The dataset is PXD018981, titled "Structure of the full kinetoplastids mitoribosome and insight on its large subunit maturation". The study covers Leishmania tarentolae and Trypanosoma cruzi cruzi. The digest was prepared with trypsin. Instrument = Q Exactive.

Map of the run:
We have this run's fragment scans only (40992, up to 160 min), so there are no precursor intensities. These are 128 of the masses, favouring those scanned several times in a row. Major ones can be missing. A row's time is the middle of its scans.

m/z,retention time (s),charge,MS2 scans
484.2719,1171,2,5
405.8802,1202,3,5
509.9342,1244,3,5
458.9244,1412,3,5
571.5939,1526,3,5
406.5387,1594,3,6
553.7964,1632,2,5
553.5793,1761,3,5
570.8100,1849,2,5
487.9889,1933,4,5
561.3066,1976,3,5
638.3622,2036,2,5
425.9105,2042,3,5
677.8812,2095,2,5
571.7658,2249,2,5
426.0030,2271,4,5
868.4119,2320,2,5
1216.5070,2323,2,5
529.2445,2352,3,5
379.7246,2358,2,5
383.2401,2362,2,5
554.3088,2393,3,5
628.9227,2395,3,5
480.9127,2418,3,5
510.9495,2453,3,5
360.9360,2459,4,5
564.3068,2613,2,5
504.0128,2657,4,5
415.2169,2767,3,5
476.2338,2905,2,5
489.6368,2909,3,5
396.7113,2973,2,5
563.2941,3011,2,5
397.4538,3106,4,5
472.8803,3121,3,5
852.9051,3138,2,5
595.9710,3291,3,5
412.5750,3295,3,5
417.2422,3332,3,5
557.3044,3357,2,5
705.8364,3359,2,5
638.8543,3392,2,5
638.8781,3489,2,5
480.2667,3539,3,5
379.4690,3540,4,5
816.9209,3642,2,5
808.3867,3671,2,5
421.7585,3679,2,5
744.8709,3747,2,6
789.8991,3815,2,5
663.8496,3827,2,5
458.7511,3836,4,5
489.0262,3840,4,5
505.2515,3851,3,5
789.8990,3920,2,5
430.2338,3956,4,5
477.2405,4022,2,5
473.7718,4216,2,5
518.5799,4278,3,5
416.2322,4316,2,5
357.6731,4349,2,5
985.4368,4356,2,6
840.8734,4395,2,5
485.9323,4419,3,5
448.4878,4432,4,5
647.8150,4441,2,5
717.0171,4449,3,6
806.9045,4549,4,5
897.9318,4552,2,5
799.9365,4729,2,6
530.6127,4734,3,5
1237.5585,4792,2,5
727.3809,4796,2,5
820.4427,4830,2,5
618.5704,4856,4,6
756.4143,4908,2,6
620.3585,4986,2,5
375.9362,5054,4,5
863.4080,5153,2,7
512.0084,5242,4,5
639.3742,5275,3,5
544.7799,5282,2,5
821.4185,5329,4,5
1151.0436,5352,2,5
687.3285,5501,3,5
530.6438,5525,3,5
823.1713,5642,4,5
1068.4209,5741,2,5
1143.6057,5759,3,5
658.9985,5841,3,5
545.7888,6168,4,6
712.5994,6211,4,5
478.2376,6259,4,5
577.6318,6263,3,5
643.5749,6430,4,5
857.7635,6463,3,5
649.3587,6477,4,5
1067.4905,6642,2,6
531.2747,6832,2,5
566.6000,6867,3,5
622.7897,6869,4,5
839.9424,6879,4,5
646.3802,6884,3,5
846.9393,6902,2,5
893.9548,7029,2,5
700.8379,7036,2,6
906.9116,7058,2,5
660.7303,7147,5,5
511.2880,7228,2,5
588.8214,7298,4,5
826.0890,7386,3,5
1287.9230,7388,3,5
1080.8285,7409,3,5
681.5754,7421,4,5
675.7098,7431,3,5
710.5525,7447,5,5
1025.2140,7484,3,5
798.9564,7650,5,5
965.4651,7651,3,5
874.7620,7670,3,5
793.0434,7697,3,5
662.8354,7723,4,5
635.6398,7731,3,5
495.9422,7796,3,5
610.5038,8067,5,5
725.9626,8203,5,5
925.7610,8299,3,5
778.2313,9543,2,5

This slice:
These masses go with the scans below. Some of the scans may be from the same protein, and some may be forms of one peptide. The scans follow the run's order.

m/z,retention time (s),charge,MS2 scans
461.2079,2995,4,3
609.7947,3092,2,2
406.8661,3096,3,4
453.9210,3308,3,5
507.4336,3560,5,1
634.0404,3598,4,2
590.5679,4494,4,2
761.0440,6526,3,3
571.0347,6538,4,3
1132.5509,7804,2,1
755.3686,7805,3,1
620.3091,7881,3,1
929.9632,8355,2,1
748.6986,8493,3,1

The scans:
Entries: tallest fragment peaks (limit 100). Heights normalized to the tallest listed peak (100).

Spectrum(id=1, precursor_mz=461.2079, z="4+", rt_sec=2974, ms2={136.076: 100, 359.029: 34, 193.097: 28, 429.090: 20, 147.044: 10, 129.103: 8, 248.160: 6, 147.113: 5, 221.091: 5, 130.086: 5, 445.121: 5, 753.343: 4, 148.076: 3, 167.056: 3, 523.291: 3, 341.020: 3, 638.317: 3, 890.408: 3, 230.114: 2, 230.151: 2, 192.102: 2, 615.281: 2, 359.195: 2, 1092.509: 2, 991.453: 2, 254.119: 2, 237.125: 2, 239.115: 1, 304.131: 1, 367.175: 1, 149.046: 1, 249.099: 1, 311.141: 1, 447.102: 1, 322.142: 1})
Likeliest peptide: YGYTQHTTHDDFQTK
Certainty: 0.98
Fragment ions: y1+ = 147.113; y2+ = 248.160; y4+ = 523.291; y5+ = 638.317; y6+ = 753.343; y7+ = 890.408; y8+ = 991.453; y9+ = 1092.509; y10++ = 615.281; b2+ = 221.091; y1-H2O+ = 129.103; y1-NH3+ = 130.086; y2-H2O+ = 230.151; y3-NH3+ = 359.195; a2+ = 193.097; int(TQ) = 230.114; int(HT) = 239.115; int(GYT-H2O) = 304.131; int(GYT) = 322.142; int(TQH) = 367.175; Imm-Y = 136.076

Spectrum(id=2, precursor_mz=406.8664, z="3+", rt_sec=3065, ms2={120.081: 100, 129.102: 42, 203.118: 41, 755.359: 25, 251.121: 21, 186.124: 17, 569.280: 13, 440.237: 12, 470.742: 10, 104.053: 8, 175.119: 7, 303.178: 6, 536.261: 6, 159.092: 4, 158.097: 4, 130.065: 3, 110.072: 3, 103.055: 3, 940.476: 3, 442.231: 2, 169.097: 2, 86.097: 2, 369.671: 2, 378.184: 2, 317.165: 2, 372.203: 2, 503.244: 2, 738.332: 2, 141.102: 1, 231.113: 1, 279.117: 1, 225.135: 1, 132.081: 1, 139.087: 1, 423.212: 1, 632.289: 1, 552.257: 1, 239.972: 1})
Likeliest peptide: FMGKWEHQR
Certainty: 0.99
Fragment ions: y1+ = 175.119; y2+ = 303.178; y3+ = 440.237; y4+ = 569.280; y5+ = 755.359; y5++ = 378.184; y6++ = 442.231; y7+ = 940.476; y7++ = 470.742; y8++ = 536.261; b2+ = 279.117; y3-NH3+ = 423.212; y4-NH3+ = 552.257; y5-NH3+ = 738.332; y5-NH3++ = 369.671; a2+ = 251.121; int(GK) = 186.124; int(MGK) = 317.165; int(GKW) = 372.203; int(MGKW) = 503.244; Imm-M = 104.053; Imm-H = 110.072; Imm-F = 120.081; Imm-W = 159.092

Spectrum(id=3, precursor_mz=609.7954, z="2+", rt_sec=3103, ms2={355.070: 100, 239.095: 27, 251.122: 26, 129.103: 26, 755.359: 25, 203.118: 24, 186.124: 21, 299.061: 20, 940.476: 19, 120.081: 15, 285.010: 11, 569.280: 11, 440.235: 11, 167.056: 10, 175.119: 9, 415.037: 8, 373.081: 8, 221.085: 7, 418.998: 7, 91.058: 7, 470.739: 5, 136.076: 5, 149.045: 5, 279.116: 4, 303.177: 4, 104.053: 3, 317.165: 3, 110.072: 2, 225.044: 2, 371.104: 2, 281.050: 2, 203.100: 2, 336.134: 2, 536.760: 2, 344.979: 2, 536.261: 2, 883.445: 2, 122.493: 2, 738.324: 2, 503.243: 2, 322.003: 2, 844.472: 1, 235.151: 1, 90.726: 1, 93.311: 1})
Same neutral mass as scan 2, at another charge. Recurring here: scan 2's y1+, y2+, y3+, y4+, y5+, y7+, y7++ and y8++.
Likeliest peptide: FMGKWEHQR
Certainty: 0.99
Fragment ions: y1+ = 175.119; y2+ = 303.177; y3+ = 440.235; y4+ = 569.280; y5+ = 755.359; y6+ = 883.445; y7+ = 940.476; y7++ = 470.739; y8++ = 536.261; b2+ = 279.116; b3+ = 336.134; y5-NH3+ = 738.324; a2+ = 251.122; int(MGK) = 317.165; int(MGKW) = 503.243; Imm-M = 104.053; Imm-H = 110.072; Imm-F = 120.081; y8++ isotope = 536.760

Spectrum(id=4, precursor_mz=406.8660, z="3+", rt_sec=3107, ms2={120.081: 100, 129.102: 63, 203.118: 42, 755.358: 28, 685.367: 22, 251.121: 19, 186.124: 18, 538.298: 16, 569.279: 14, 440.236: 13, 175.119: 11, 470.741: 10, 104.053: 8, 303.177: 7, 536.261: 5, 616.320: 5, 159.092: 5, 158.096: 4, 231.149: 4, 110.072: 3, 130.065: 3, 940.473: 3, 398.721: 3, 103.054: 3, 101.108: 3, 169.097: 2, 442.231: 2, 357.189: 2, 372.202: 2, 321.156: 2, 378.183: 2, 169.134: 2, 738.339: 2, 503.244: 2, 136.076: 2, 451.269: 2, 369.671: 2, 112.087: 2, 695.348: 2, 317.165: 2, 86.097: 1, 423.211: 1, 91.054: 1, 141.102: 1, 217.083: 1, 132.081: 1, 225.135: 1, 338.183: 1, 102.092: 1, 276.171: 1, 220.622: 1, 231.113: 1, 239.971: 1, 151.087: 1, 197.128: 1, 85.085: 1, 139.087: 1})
The same neutral mass as scan 3, in a different charge state and at about the same time. Shared peaks include that scan's y1+, y2+, y3+, y4+, y5+, y7+, y7++ and y8++.
Likeliest peptide: FMGKWEHQR
Certainty: 0.99
Fragment ions: y1+ = 175.119; y2+ = 303.177; y3+ = 440.236; y3++ = 220.622; y4+ = 569.279; y5+ = 755.358; y5++ = 378.183; y6++ = 442.231; y7+ = 940.473; y7++ = 470.741; y8++ = 536.261; y3-NH3+ = 423.211; y5-NH3+ = 738.339; y5-NH3++ = 369.671; a2+ = 251.121; int(GK) = 186.124; int(MGK) = 317.165; int(GKW) = 372.202; int(MGKW) = 503.244; Imm-K = 101.108; Imm-M = 104.053; Imm-H = 110.072; Imm-R-NH3 = 112.087; Imm-F = 120.081; Imm-W = 159.092

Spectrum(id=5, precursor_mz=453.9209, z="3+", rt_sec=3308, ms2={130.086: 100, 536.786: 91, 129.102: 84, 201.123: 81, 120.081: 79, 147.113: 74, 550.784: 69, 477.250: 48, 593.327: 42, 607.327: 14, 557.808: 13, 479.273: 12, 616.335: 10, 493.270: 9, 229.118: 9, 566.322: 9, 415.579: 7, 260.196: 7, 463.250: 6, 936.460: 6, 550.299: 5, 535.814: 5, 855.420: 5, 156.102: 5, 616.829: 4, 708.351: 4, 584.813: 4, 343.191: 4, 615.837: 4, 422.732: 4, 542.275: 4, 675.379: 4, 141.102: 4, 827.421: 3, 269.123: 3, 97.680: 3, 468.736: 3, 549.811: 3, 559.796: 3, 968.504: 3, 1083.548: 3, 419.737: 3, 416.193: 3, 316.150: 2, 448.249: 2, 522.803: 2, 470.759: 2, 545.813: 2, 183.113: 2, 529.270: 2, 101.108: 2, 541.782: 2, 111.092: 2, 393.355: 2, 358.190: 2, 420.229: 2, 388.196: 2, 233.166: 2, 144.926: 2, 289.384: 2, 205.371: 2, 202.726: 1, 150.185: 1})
Likeliest peptide: DISGRRPGNFIK
Certainty: 0.99
Fragment ions: y1+ = 147.113; y2+ = 260.196; y6+ = 675.379; y9++ = 522.803; y10++ = 566.322; y11+++ = 415.579; b2+ = 229.118; b3+ = 316.150; b5+ = 529.270; b6++ = 343.191; b8++ = 420.229; b9++ = 477.250; b10++ = 550.784; b11++ = 607.327; y1-H2O+ = 129.102; y1-NH3+ = 130.086; y10-NH3++ = 557.808; b9-NH3+ = 936.460; b9-NH3++ = 468.736; b10-NH3+ = 1083.548; b10-H2O++ = 541.782; b10-NH3++ = 542.275; a2+ = 201.123; prec-NH3+++ = 448.249; int(PGN) = 269.123; int(PGNF) = 416.193; Imm-K = 101.108; Imm-F = 120.081

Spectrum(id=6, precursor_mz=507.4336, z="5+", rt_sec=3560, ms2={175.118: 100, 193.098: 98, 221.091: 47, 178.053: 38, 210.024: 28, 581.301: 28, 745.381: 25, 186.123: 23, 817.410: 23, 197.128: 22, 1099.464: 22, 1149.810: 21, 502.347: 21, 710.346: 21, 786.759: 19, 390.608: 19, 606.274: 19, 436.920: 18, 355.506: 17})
Likeliest peptide: YGYTQHTTHDDFQTKEYKDR
Certainty: 0.60
Fragment ions: y1+ = 175.118; y4+ = 581.301; y5+ = 710.346; b2+ = 221.091; a2+ = 193.098

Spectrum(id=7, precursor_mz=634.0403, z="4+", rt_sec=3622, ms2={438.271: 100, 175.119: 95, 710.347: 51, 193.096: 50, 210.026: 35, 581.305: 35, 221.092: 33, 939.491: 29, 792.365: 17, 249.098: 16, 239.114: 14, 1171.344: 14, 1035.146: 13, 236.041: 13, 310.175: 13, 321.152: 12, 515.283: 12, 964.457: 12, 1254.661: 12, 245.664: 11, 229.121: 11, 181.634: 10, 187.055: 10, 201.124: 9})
Likeliest peptide: YGYTQHTTHDDFQTKEYKDR
Certainty: 0.90
Fragment ions: y1+ = 175.119; y4+ = 581.305; y5+ = 710.347; y7+ = 939.491; b2+ = 221.092; a2+ = 193.096; int(HT) = 239.114

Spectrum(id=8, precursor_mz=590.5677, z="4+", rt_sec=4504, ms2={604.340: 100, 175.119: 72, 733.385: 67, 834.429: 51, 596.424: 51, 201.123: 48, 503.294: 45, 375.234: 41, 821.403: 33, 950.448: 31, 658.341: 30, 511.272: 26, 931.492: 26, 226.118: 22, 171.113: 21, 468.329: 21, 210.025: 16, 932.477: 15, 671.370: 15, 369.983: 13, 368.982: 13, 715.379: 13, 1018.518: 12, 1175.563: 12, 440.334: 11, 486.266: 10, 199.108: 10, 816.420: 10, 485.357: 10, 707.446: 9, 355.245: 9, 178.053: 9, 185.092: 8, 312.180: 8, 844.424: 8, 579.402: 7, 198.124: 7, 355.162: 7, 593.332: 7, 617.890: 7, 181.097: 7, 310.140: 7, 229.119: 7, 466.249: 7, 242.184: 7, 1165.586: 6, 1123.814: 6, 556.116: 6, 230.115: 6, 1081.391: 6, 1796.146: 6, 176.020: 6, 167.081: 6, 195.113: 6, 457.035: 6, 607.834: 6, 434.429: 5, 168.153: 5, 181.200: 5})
Likeliest peptide: DISGRRPGNFIKSPTETQSLR
Certainty: 0.90
Fragment ions: y1+ = 175.119; y3+ = 375.234; y4+ = 503.294; y5+ = 604.340; y6+ = 733.385; y7+ = 834.429; y8+ = 931.492; y8++ = 466.249; y9+ = 1018.518; b2+ = 229.119; b12++ = 671.370; y4-NH3+ = 486.266; y6-H2O+ = 715.379; y7-H2O+ = 816.420; b4-H2O+ = 355.162; b5-H2O+ = 511.272; a2+ = 201.123; int(SP-H2O) = 167.081; int(PT-CO) = 171.113; int(PT-H2O) = 181.097; int(SP) = 185.092; int(PT) = 199.108; int(TQ) = 230.115
Another precursor seems to contribute: RVVLKPQEYFAQHR (3+, m/z 591.00): y2+ = 312.180; b3+ = 355.245; b4+ = 468.329; b5+ = 596.424; y5+ = 658.341; y6+ = 821.403; y7+ = 950.448; y9+ = 1175.563

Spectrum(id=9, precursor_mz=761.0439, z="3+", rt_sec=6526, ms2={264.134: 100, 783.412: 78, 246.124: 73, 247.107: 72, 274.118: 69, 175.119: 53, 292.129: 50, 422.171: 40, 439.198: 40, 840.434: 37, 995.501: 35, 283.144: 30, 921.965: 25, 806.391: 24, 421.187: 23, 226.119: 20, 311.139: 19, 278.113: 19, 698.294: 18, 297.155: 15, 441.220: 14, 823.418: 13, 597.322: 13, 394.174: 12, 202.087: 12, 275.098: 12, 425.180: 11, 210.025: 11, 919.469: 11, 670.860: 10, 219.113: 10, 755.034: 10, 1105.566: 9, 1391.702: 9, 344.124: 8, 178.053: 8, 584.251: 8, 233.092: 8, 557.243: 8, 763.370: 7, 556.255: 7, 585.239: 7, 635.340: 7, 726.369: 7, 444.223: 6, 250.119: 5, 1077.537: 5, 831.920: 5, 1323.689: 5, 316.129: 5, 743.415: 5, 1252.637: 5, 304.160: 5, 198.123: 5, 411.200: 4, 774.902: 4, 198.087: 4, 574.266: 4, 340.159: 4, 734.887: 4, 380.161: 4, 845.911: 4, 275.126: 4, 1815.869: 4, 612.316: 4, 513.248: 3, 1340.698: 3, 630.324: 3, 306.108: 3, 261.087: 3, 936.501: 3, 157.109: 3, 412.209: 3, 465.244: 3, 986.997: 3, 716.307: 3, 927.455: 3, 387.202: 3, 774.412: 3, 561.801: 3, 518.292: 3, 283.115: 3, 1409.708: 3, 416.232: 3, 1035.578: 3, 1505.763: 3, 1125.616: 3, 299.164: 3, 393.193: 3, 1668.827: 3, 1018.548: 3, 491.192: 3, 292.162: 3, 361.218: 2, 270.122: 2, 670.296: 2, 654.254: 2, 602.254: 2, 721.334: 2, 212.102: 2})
Likeliest peptide: QYFYNPQAFSVIPERHER
Certainty: 0.99
Fragment ions: y1+ = 175.119; y2+ = 304.160; y3+ = 441.220; y4+ = 597.322; y4++ = 299.164; y5+ = 726.369; y6+ = 823.418; y6++ = 412.209; y7+ = 936.501; y8+ = 1035.578; y8++ = 518.292; y9++ = 561.801; y10++ = 635.340; y11+ = 1340.698; y11++ = 670.860; y12++ = 734.887; y13++ = 783.412; y14++ = 840.434; y15++ = 921.965; y16++ = 995.501; b2+ = 292.129; b3+ = 439.198; b4+ = 602.254; b5+ = 716.307; y1-H2O+ = 157.109; y6-NH3+ = 806.391; y7-NH3+ = 919.469; y8-NH3+ = 1018.548; y9-NH3+ = 1105.566; y10-NH3+ = 1252.637; y11-NH3+ = 1323.689; y13-H2O++ = 774.412; y13-NH3++ = 774.902; y14-NH3++ = 831.920; y16-NH3++ = 986.997; b2-H2O+ = 274.118; b3-H2O+ = 421.187; b3-NH3+ = 422.171; b4-H2O+ = 584.251; b4-NH3+ = 585.239; b5-H2O+ = 698.294; a2+ = 264.134; a3+ = 411.200; a4+ = 574.266; prec-H2O+++ = 755.034; int(PQ-CO) = 198.123; int(NP) = 212.102; int(AF) = 219.113; int(PQ) = 226.119; int(YN-CO) = 250.119; int(YN) = 278.113; int(YF-CO) = 283.144; int(PQA) = 297.155; int(YF) = 311.139; int(NPQ) = 340.159; int(FYN) = 425.180; int(PQAF) = 444.223; int(PQAFSV) = 630.324

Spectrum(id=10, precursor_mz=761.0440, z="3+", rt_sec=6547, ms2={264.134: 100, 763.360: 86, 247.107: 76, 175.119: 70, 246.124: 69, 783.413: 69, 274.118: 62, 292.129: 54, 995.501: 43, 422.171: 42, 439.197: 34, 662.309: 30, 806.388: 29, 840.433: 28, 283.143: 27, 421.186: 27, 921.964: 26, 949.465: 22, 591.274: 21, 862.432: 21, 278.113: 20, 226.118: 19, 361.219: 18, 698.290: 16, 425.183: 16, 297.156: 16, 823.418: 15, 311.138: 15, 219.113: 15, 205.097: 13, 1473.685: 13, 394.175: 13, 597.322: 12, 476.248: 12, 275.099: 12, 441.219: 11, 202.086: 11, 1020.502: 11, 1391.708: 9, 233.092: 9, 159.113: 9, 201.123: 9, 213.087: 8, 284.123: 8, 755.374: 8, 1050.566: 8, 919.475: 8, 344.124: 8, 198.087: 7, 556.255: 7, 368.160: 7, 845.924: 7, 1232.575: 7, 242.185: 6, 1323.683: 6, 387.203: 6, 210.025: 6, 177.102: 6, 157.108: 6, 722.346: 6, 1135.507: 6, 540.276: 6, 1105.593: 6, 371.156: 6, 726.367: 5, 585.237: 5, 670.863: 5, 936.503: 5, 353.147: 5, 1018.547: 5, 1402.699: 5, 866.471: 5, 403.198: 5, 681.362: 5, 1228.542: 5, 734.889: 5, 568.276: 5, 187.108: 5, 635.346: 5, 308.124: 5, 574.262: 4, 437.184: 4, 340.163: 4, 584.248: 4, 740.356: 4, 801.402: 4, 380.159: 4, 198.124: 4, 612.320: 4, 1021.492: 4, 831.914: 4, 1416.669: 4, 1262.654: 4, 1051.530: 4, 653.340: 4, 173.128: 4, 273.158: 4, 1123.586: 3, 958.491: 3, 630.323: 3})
Same precursor as scan 9 and at about the same time. Shared peaks include scan 9's y7+, y10++, y11++, y12++, y13++, y14++, y15++ and y16++.
Likeliest peptide: QYFYNPQAFSVIPERHER
Certainty: 0.99
Fragment ions: y1+ = 175.119; y3+ = 441.219; y4+ = 597.322; y5+ = 726.367; y6+ = 823.418; y7+ = 936.503; y10++ = 635.346; y11++ = 670.863; y12++ = 734.889; y13++ = 783.413; y14++ = 840.433; y15++ = 921.964; y16++ = 995.501; b2+ = 292.129; b3+ = 439.197; y1-H2O+ = 157.108; y6-NH3+ = 806.388; y7-NH3+ = 919.475; y8-NH3+ = 1018.547; y11-NH3+ = 1323.683; y14-NH3++ = 831.914; b2-H2O+ = 274.118; b2-NH3+ = 275.099; b3-H2O+ = 421.186; b3-NH3+ = 422.171; b4-H2O+ = 584.248; b4-NH3+ = 585.237; b5-H2O+ = 698.290; b10-H2O+ = 1228.542; a2+ = 264.134; prec-NH3+++ = 755.374; int(SV-CO) = 159.113; int(SV) = 187.108; int(PQ-CO) = 198.124; int(AF) = 219.113; int(PQ) = 226.118; int(YN) = 278.113; int(YF-CO) = 283.143; int(PQA) = 297.156; int(YF) = 311.138; int(NPQ) = 340.163; int(FYN) = 425.183; int(PQAFSV) = 630.323
Another precursor seems to contribute: FGYSLLKGPSPDASVTADDSVR (3+, m/z 761.38): b2+ = 205.097; y3+ = 361.219; b3+ = 368.160; y4+ = 476.248; b5+ = 568.276; y5+ = 591.274; y6+ = 662.309; b6+ = 681.362; y7+ = 763.360; y8+ = 862.432; y9+ = 949.465; y10+ = 1020.502; b10+ = 1050.566; y12+ = 1232.575; y14+ = 1416.669; y15+ = 1473.685

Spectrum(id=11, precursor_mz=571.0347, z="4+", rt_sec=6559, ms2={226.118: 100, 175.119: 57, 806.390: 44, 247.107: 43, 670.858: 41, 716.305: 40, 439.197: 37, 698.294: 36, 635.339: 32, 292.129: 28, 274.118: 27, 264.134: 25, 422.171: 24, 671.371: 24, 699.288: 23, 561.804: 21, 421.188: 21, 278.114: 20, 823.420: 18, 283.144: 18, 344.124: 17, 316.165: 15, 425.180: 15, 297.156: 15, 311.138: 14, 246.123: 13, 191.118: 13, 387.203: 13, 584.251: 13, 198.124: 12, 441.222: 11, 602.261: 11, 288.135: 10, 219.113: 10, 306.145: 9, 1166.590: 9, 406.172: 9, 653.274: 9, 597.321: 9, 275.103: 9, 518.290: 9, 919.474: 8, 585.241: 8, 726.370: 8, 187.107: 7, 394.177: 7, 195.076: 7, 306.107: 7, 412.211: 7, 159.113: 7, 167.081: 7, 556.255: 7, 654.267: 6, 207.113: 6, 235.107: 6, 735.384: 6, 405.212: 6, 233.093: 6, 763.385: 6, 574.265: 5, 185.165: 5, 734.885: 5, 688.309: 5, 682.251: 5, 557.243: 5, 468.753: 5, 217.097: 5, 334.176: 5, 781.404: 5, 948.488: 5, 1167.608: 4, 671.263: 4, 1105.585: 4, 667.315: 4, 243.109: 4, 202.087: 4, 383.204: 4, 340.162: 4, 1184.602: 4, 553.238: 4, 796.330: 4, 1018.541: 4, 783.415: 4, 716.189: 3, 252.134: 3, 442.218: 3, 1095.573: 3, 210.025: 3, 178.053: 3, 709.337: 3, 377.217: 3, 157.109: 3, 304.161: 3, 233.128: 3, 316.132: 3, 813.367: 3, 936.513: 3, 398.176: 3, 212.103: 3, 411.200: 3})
The same neutral mass as scan 9, at another charge. Recurring here: scan 9's y6++, y7+, y8++, y9++, y10++, y11++, y12++ and y13++.
Likeliest peptide: QYFYNPQAFSVIPERHER
Certainty: 0.99
Fragment ions: y1+ = 175.119; y2+ = 304.161; y3+ = 441.222; y4+ = 597.321; y5+ = 726.370; y6+ = 823.420; y6++ = 412.211; y7+ = 936.513; y7++ = 468.753; y8++ = 518.290; y9++ = 561.804; y10++ = 635.339; y11++ = 670.858; y12++ = 734.885; y13++ = 783.415; b2+ = 292.129; b3+ = 439.197; b4+ = 602.261; b5+ = 716.305; b6+ = 813.367; y1-H2O+ = 157.109; y5-NH3+ = 709.337; y6-NH3+ = 806.390; y7-NH3+ = 919.474; y8-NH3+ = 1018.541; y9-NH3+ = 1105.585; b2-H2O+ = 274.118; b2-NH3+ = 275.103; b3-H2O+ = 421.188; b3-NH3+ = 422.171; b4-H2O+ = 584.251; b4-NH3+ = 585.241; b5-H2O+ = 698.294; b5-NH3+ = 699.288; b6-NH3+ = 796.330; a2+ = 264.134; a3+ = 411.200; a4+ = 574.265; a5+ = 688.309; int(SV-CO) = 159.113; int(SV) = 187.107; int(AF-CO) = 191.118; int(PQ-CO) = 198.124; int(FS-CO) = 207.113; int(NP) = 212.103; int(FS-H2O) = 217.097; int(AF) = 219.113; int(PQ) = 226.118; int(FS) = 235.107; int(YN) = 278.114; int(YF-CO) = 283.144; int(AFS-H2O) = 288.135; int(PQA) = 297.156; int(AFS) = 306.145; int(YF) = 311.138; int(FSV-H2O) = 316.165; int(FSV) = 334.176; int(NPQ) = 340.162; int(PER) = 383.204; int(AFSV) = 405.212; int(FYN) = 425.180; y12++ isotope = 735.384

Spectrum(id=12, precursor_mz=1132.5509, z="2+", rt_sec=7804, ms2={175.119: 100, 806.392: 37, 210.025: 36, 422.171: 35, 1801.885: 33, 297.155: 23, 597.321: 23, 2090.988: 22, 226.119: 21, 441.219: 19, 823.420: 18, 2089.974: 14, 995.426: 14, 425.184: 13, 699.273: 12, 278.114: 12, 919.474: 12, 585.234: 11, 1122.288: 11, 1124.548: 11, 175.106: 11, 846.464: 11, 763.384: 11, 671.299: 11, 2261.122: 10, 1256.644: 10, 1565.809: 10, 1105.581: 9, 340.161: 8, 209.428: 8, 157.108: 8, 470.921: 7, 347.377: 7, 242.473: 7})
Compared with scan 11, this peptide measures about 17.02 Da lighter. Recurring here: scan 11's y1+, y3+, y4+ and y6+. Shifted by that mass: that scan's b3+ to 422.171, b4+ to 585.234, b5+ to 699.273.
Likeliest peptide: (pyro)-QYFYNPQAFSVIPERHER
Certainty: 0.90
Fragment ions: y1+ = 175.119; y3+ = 441.219; y4+ = 597.321; y6+ = 823.420; y13+ = 1565.809; b3+ = 422.171; b4+ = 585.234; b5+ = 699.273; b8+ = 995.426; b17+ = 2089.974; y1-H2O+ = 157.108; y6-NH3+ = 806.392; y7-NH3+ = 919.474; y9-NH3+ = 1105.581; int(PQ) = 226.119; int(YN) = 278.114; int(PQA) = 297.155; int(NPQ) = 340.161; int(FYN) = 425.184; b17+ isotope = 2090.988

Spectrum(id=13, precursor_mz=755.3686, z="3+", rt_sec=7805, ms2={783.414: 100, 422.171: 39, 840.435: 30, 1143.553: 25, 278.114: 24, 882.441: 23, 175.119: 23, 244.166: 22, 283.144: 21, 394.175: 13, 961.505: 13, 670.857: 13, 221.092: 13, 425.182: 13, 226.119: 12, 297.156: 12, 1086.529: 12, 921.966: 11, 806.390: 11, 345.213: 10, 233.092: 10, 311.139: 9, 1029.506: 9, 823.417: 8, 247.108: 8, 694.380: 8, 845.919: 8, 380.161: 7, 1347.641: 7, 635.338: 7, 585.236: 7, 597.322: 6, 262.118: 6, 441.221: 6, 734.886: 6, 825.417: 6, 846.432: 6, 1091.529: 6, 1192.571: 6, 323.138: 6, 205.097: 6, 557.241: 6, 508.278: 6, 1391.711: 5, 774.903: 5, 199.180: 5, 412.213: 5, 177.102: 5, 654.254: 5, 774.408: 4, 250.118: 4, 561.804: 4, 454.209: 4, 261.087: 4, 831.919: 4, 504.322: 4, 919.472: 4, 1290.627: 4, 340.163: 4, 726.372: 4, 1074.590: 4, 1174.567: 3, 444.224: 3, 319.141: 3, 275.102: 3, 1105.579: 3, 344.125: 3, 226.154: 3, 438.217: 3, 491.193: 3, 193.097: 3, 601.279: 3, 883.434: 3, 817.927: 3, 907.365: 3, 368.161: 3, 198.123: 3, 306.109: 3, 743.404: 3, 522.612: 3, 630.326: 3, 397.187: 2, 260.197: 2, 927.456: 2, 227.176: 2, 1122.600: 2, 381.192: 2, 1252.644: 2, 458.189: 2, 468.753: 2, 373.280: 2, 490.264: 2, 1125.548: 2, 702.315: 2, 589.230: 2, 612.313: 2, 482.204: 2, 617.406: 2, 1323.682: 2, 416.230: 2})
Same neutral mass as scan 12, at another charge and at about the same time. Shared peaks include that scan's b3+, b4+, y1+, y3+, y4+ and y6+.
Likeliest peptide: (pyro)-QYFYNPQAFSVIPERHER
Certainty: 0.99
Fragment ions: y1+ = 175.119; y3+ = 441.221; y4+ = 597.322; y6+ = 823.417; y6++ = 412.213; y7++ = 468.753; y9+ = 1122.600; y9++ = 561.804; y10++ = 635.338; y11++ = 670.857; y12++ = 734.886; y13++ = 783.414; y14++ = 840.435; y15++ = 921.966; b2+ = 275.102; b3+ = 422.171; b4+ = 585.236; y6-NH3+ = 806.390; y7-NH3+ = 919.472; y9-NH3+ = 1105.579; y10-NH3+ = 1252.644; y11-NH3+ = 1323.682; y13-H2O++ = 774.408; y13-NH3++ = 774.903; y14-NH3++ = 831.919; b7-NH3+ = 907.365; a2+ = 247.108; a3+ = 394.175; a4+ = 557.241; int(PQ-CO) = 198.123; int(PQ) = 226.119; int(YN-CO) = 250.118; int(YN) = 278.114; int(YF-CO) = 283.144; int(PQA) = 297.156; int(YF) = 311.139; int(NPQ) = 340.163; int(PQAF) = 444.224; int(PQAFSV) = 630.326
Another precursor seems to contribute: YGFGGFGMSVYTPK (2+, m/z 755.86): b2+ = 221.092; y2+ = 244.166; y3+ = 345.213; b3+ = 368.161; b4+ = 425.182; b5+ = 482.204; y4+ = 508.278; y6+ = 694.380; y7+ = 825.417; y8+ = 882.441; y9+ = 1029.506; y10+ = 1086.529; y11+ = 1143.553; y12+ = 1290.627; y13+ = 1347.641

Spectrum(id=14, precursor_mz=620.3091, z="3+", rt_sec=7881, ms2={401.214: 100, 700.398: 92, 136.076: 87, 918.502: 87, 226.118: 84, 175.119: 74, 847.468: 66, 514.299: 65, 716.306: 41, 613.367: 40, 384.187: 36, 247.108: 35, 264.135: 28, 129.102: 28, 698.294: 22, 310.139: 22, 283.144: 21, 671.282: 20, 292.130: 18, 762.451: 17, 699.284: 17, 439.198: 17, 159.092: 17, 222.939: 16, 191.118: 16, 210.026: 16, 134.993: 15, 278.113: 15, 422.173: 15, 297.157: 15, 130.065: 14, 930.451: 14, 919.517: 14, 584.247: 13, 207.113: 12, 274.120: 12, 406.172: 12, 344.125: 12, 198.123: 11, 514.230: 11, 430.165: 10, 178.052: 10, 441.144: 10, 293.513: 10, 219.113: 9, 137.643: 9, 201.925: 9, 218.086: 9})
Relative to scan 11, this peptide measures about 422.20 Da lighter. The peaks in common include that scan's b2+, b3+, b5+ and y1+. Moved by the same mass: scan 11's y6+ to 401.214 (y3+ here), y7+ to 514.299 (y4+ here).
Likeliest peptide: QYFYNPQAFSVIPER
Certainty: 0.99
Fragment ions: y1+ = 175.119; y3+ = 401.214; y4+ = 514.299; y5+ = 613.367; y6+ = 700.398; y7+ = 847.468; y8+ = 918.502; b2+ = 292.130; b3+ = 439.198; b5+ = 716.306; y3-NH3+ = 384.187; b2-H2O+ = 274.120; b3-NH3+ = 422.173; b4-H2O+ = 584.247; b5-H2O+ = 698.294; b5-NH3+ = 699.284; a2+ = 264.135; int(AF-CO) = 191.118; int(PQ-CO) = 198.123; int(AF) = 219.113; int(PQ) = 226.118; int(YN) = 278.113; int(PQA) = 297.157; Imm-Y = 136.076

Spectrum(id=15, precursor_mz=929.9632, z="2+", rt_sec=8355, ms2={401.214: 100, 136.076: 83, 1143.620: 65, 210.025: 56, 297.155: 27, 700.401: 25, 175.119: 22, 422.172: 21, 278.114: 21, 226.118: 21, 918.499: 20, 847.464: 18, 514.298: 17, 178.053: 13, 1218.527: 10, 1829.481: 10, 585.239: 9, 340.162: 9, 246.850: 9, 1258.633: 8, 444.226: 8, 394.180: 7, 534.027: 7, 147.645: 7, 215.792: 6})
The same neutral mass as scan 14, at another charge, but 8 min later. Recurring here: that scan's y1+, y3+, y4+, y6+, y7+ and y8+.
Likeliest peptide: QYFYNPQAFSVIPER
Certainty: 0.99
Fragment ions: y1+ = 175.119; y3+ = 401.214; y4+ = 514.298; y6+ = 700.401; y7+ = 847.464; y8+ = 918.499; y10+ = 1143.620; b3-NH3+ = 422.172; b4-NH3+ = 585.239; int(PQ) = 226.118; int(YN) = 278.114; int(PQA) = 297.155; int(NPQ) = 340.162; int(PQAF) = 444.226; Imm-Y = 136.076

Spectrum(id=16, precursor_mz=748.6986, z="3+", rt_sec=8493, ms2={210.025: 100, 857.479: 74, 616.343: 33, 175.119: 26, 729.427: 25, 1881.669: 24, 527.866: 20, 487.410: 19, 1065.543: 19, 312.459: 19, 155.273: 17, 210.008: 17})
Likeliest peptide: GWGEAEEITDAEVGAIEQALR
Certainty: 0.60
Fragment ions: y1+ = 175.119; y5+ = 616.343; y6+ = 729.427; y8+ = 857.479

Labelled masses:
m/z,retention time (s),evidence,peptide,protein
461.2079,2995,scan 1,YGYTQHTTHDDFQTK,Uncharacterized protein (A0A640KCQ4)
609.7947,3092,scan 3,FMGKWEHQR,Uncharacterized protein (A0A640KCQ4)
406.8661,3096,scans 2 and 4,FMGKWEHQR,Uncharacterized protein (A0A640KCQ4)
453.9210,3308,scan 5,DISGRRPGNFIK,Uncharacterized protein (A0A640KCQ4)
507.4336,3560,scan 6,YGYTQHTTHDDFQTKEYKDR (uncertain),"Uncharacterized protein (A0A640KCQ4), if the peptide is right"
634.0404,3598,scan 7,YGYTQHTTHDDFQTKEYKDR,Uncharacterized protein (A0A640KCQ4)
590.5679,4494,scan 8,DISGRRPGNFIKSPTETQSLR,Uncharacterized protein (A0A640KCQ4)
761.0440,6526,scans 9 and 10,QYFYNPQAFSVIPERHER,Uncharacterized protein (A0A640KCQ4)
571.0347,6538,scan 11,QYFYNPQAFSVIPERHER,Uncharacterized protein (A0A640KCQ4)
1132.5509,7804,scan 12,(pyro)-QYFYNPQAFSVIPERHER,Uncharacterized protein (A0A640KCQ4)
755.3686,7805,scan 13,(pyro)-QYFYNPQAFSVIPERHER,Uncharacterized protein (A0A640KCQ4)
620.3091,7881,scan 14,QYFYNPQAFSVIPER,Uncharacterized protein (A0A640KCQ4)
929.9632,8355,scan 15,QYFYNPQAFSVIPER,Uncharacterized protein (A0A640KCQ4)
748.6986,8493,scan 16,GWGEAEEITDAEVGAIEQALR (uncertain),"Uncharacterized protein (A0A640KCQ4), if the peptide is right"

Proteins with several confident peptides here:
- Scans 1, 2, 3, 4, 5, 7, 8, 9, 10, 11, 12, 13, 14 and 15: 7 peptides of Uncharacterized protein (LtaPh_1612200, A0A640KCQ4). These scans cover residues 854-873, 878-895, 899-907 and 943-963 of its 1813 residues. Scans 6 and 16 may belong here too.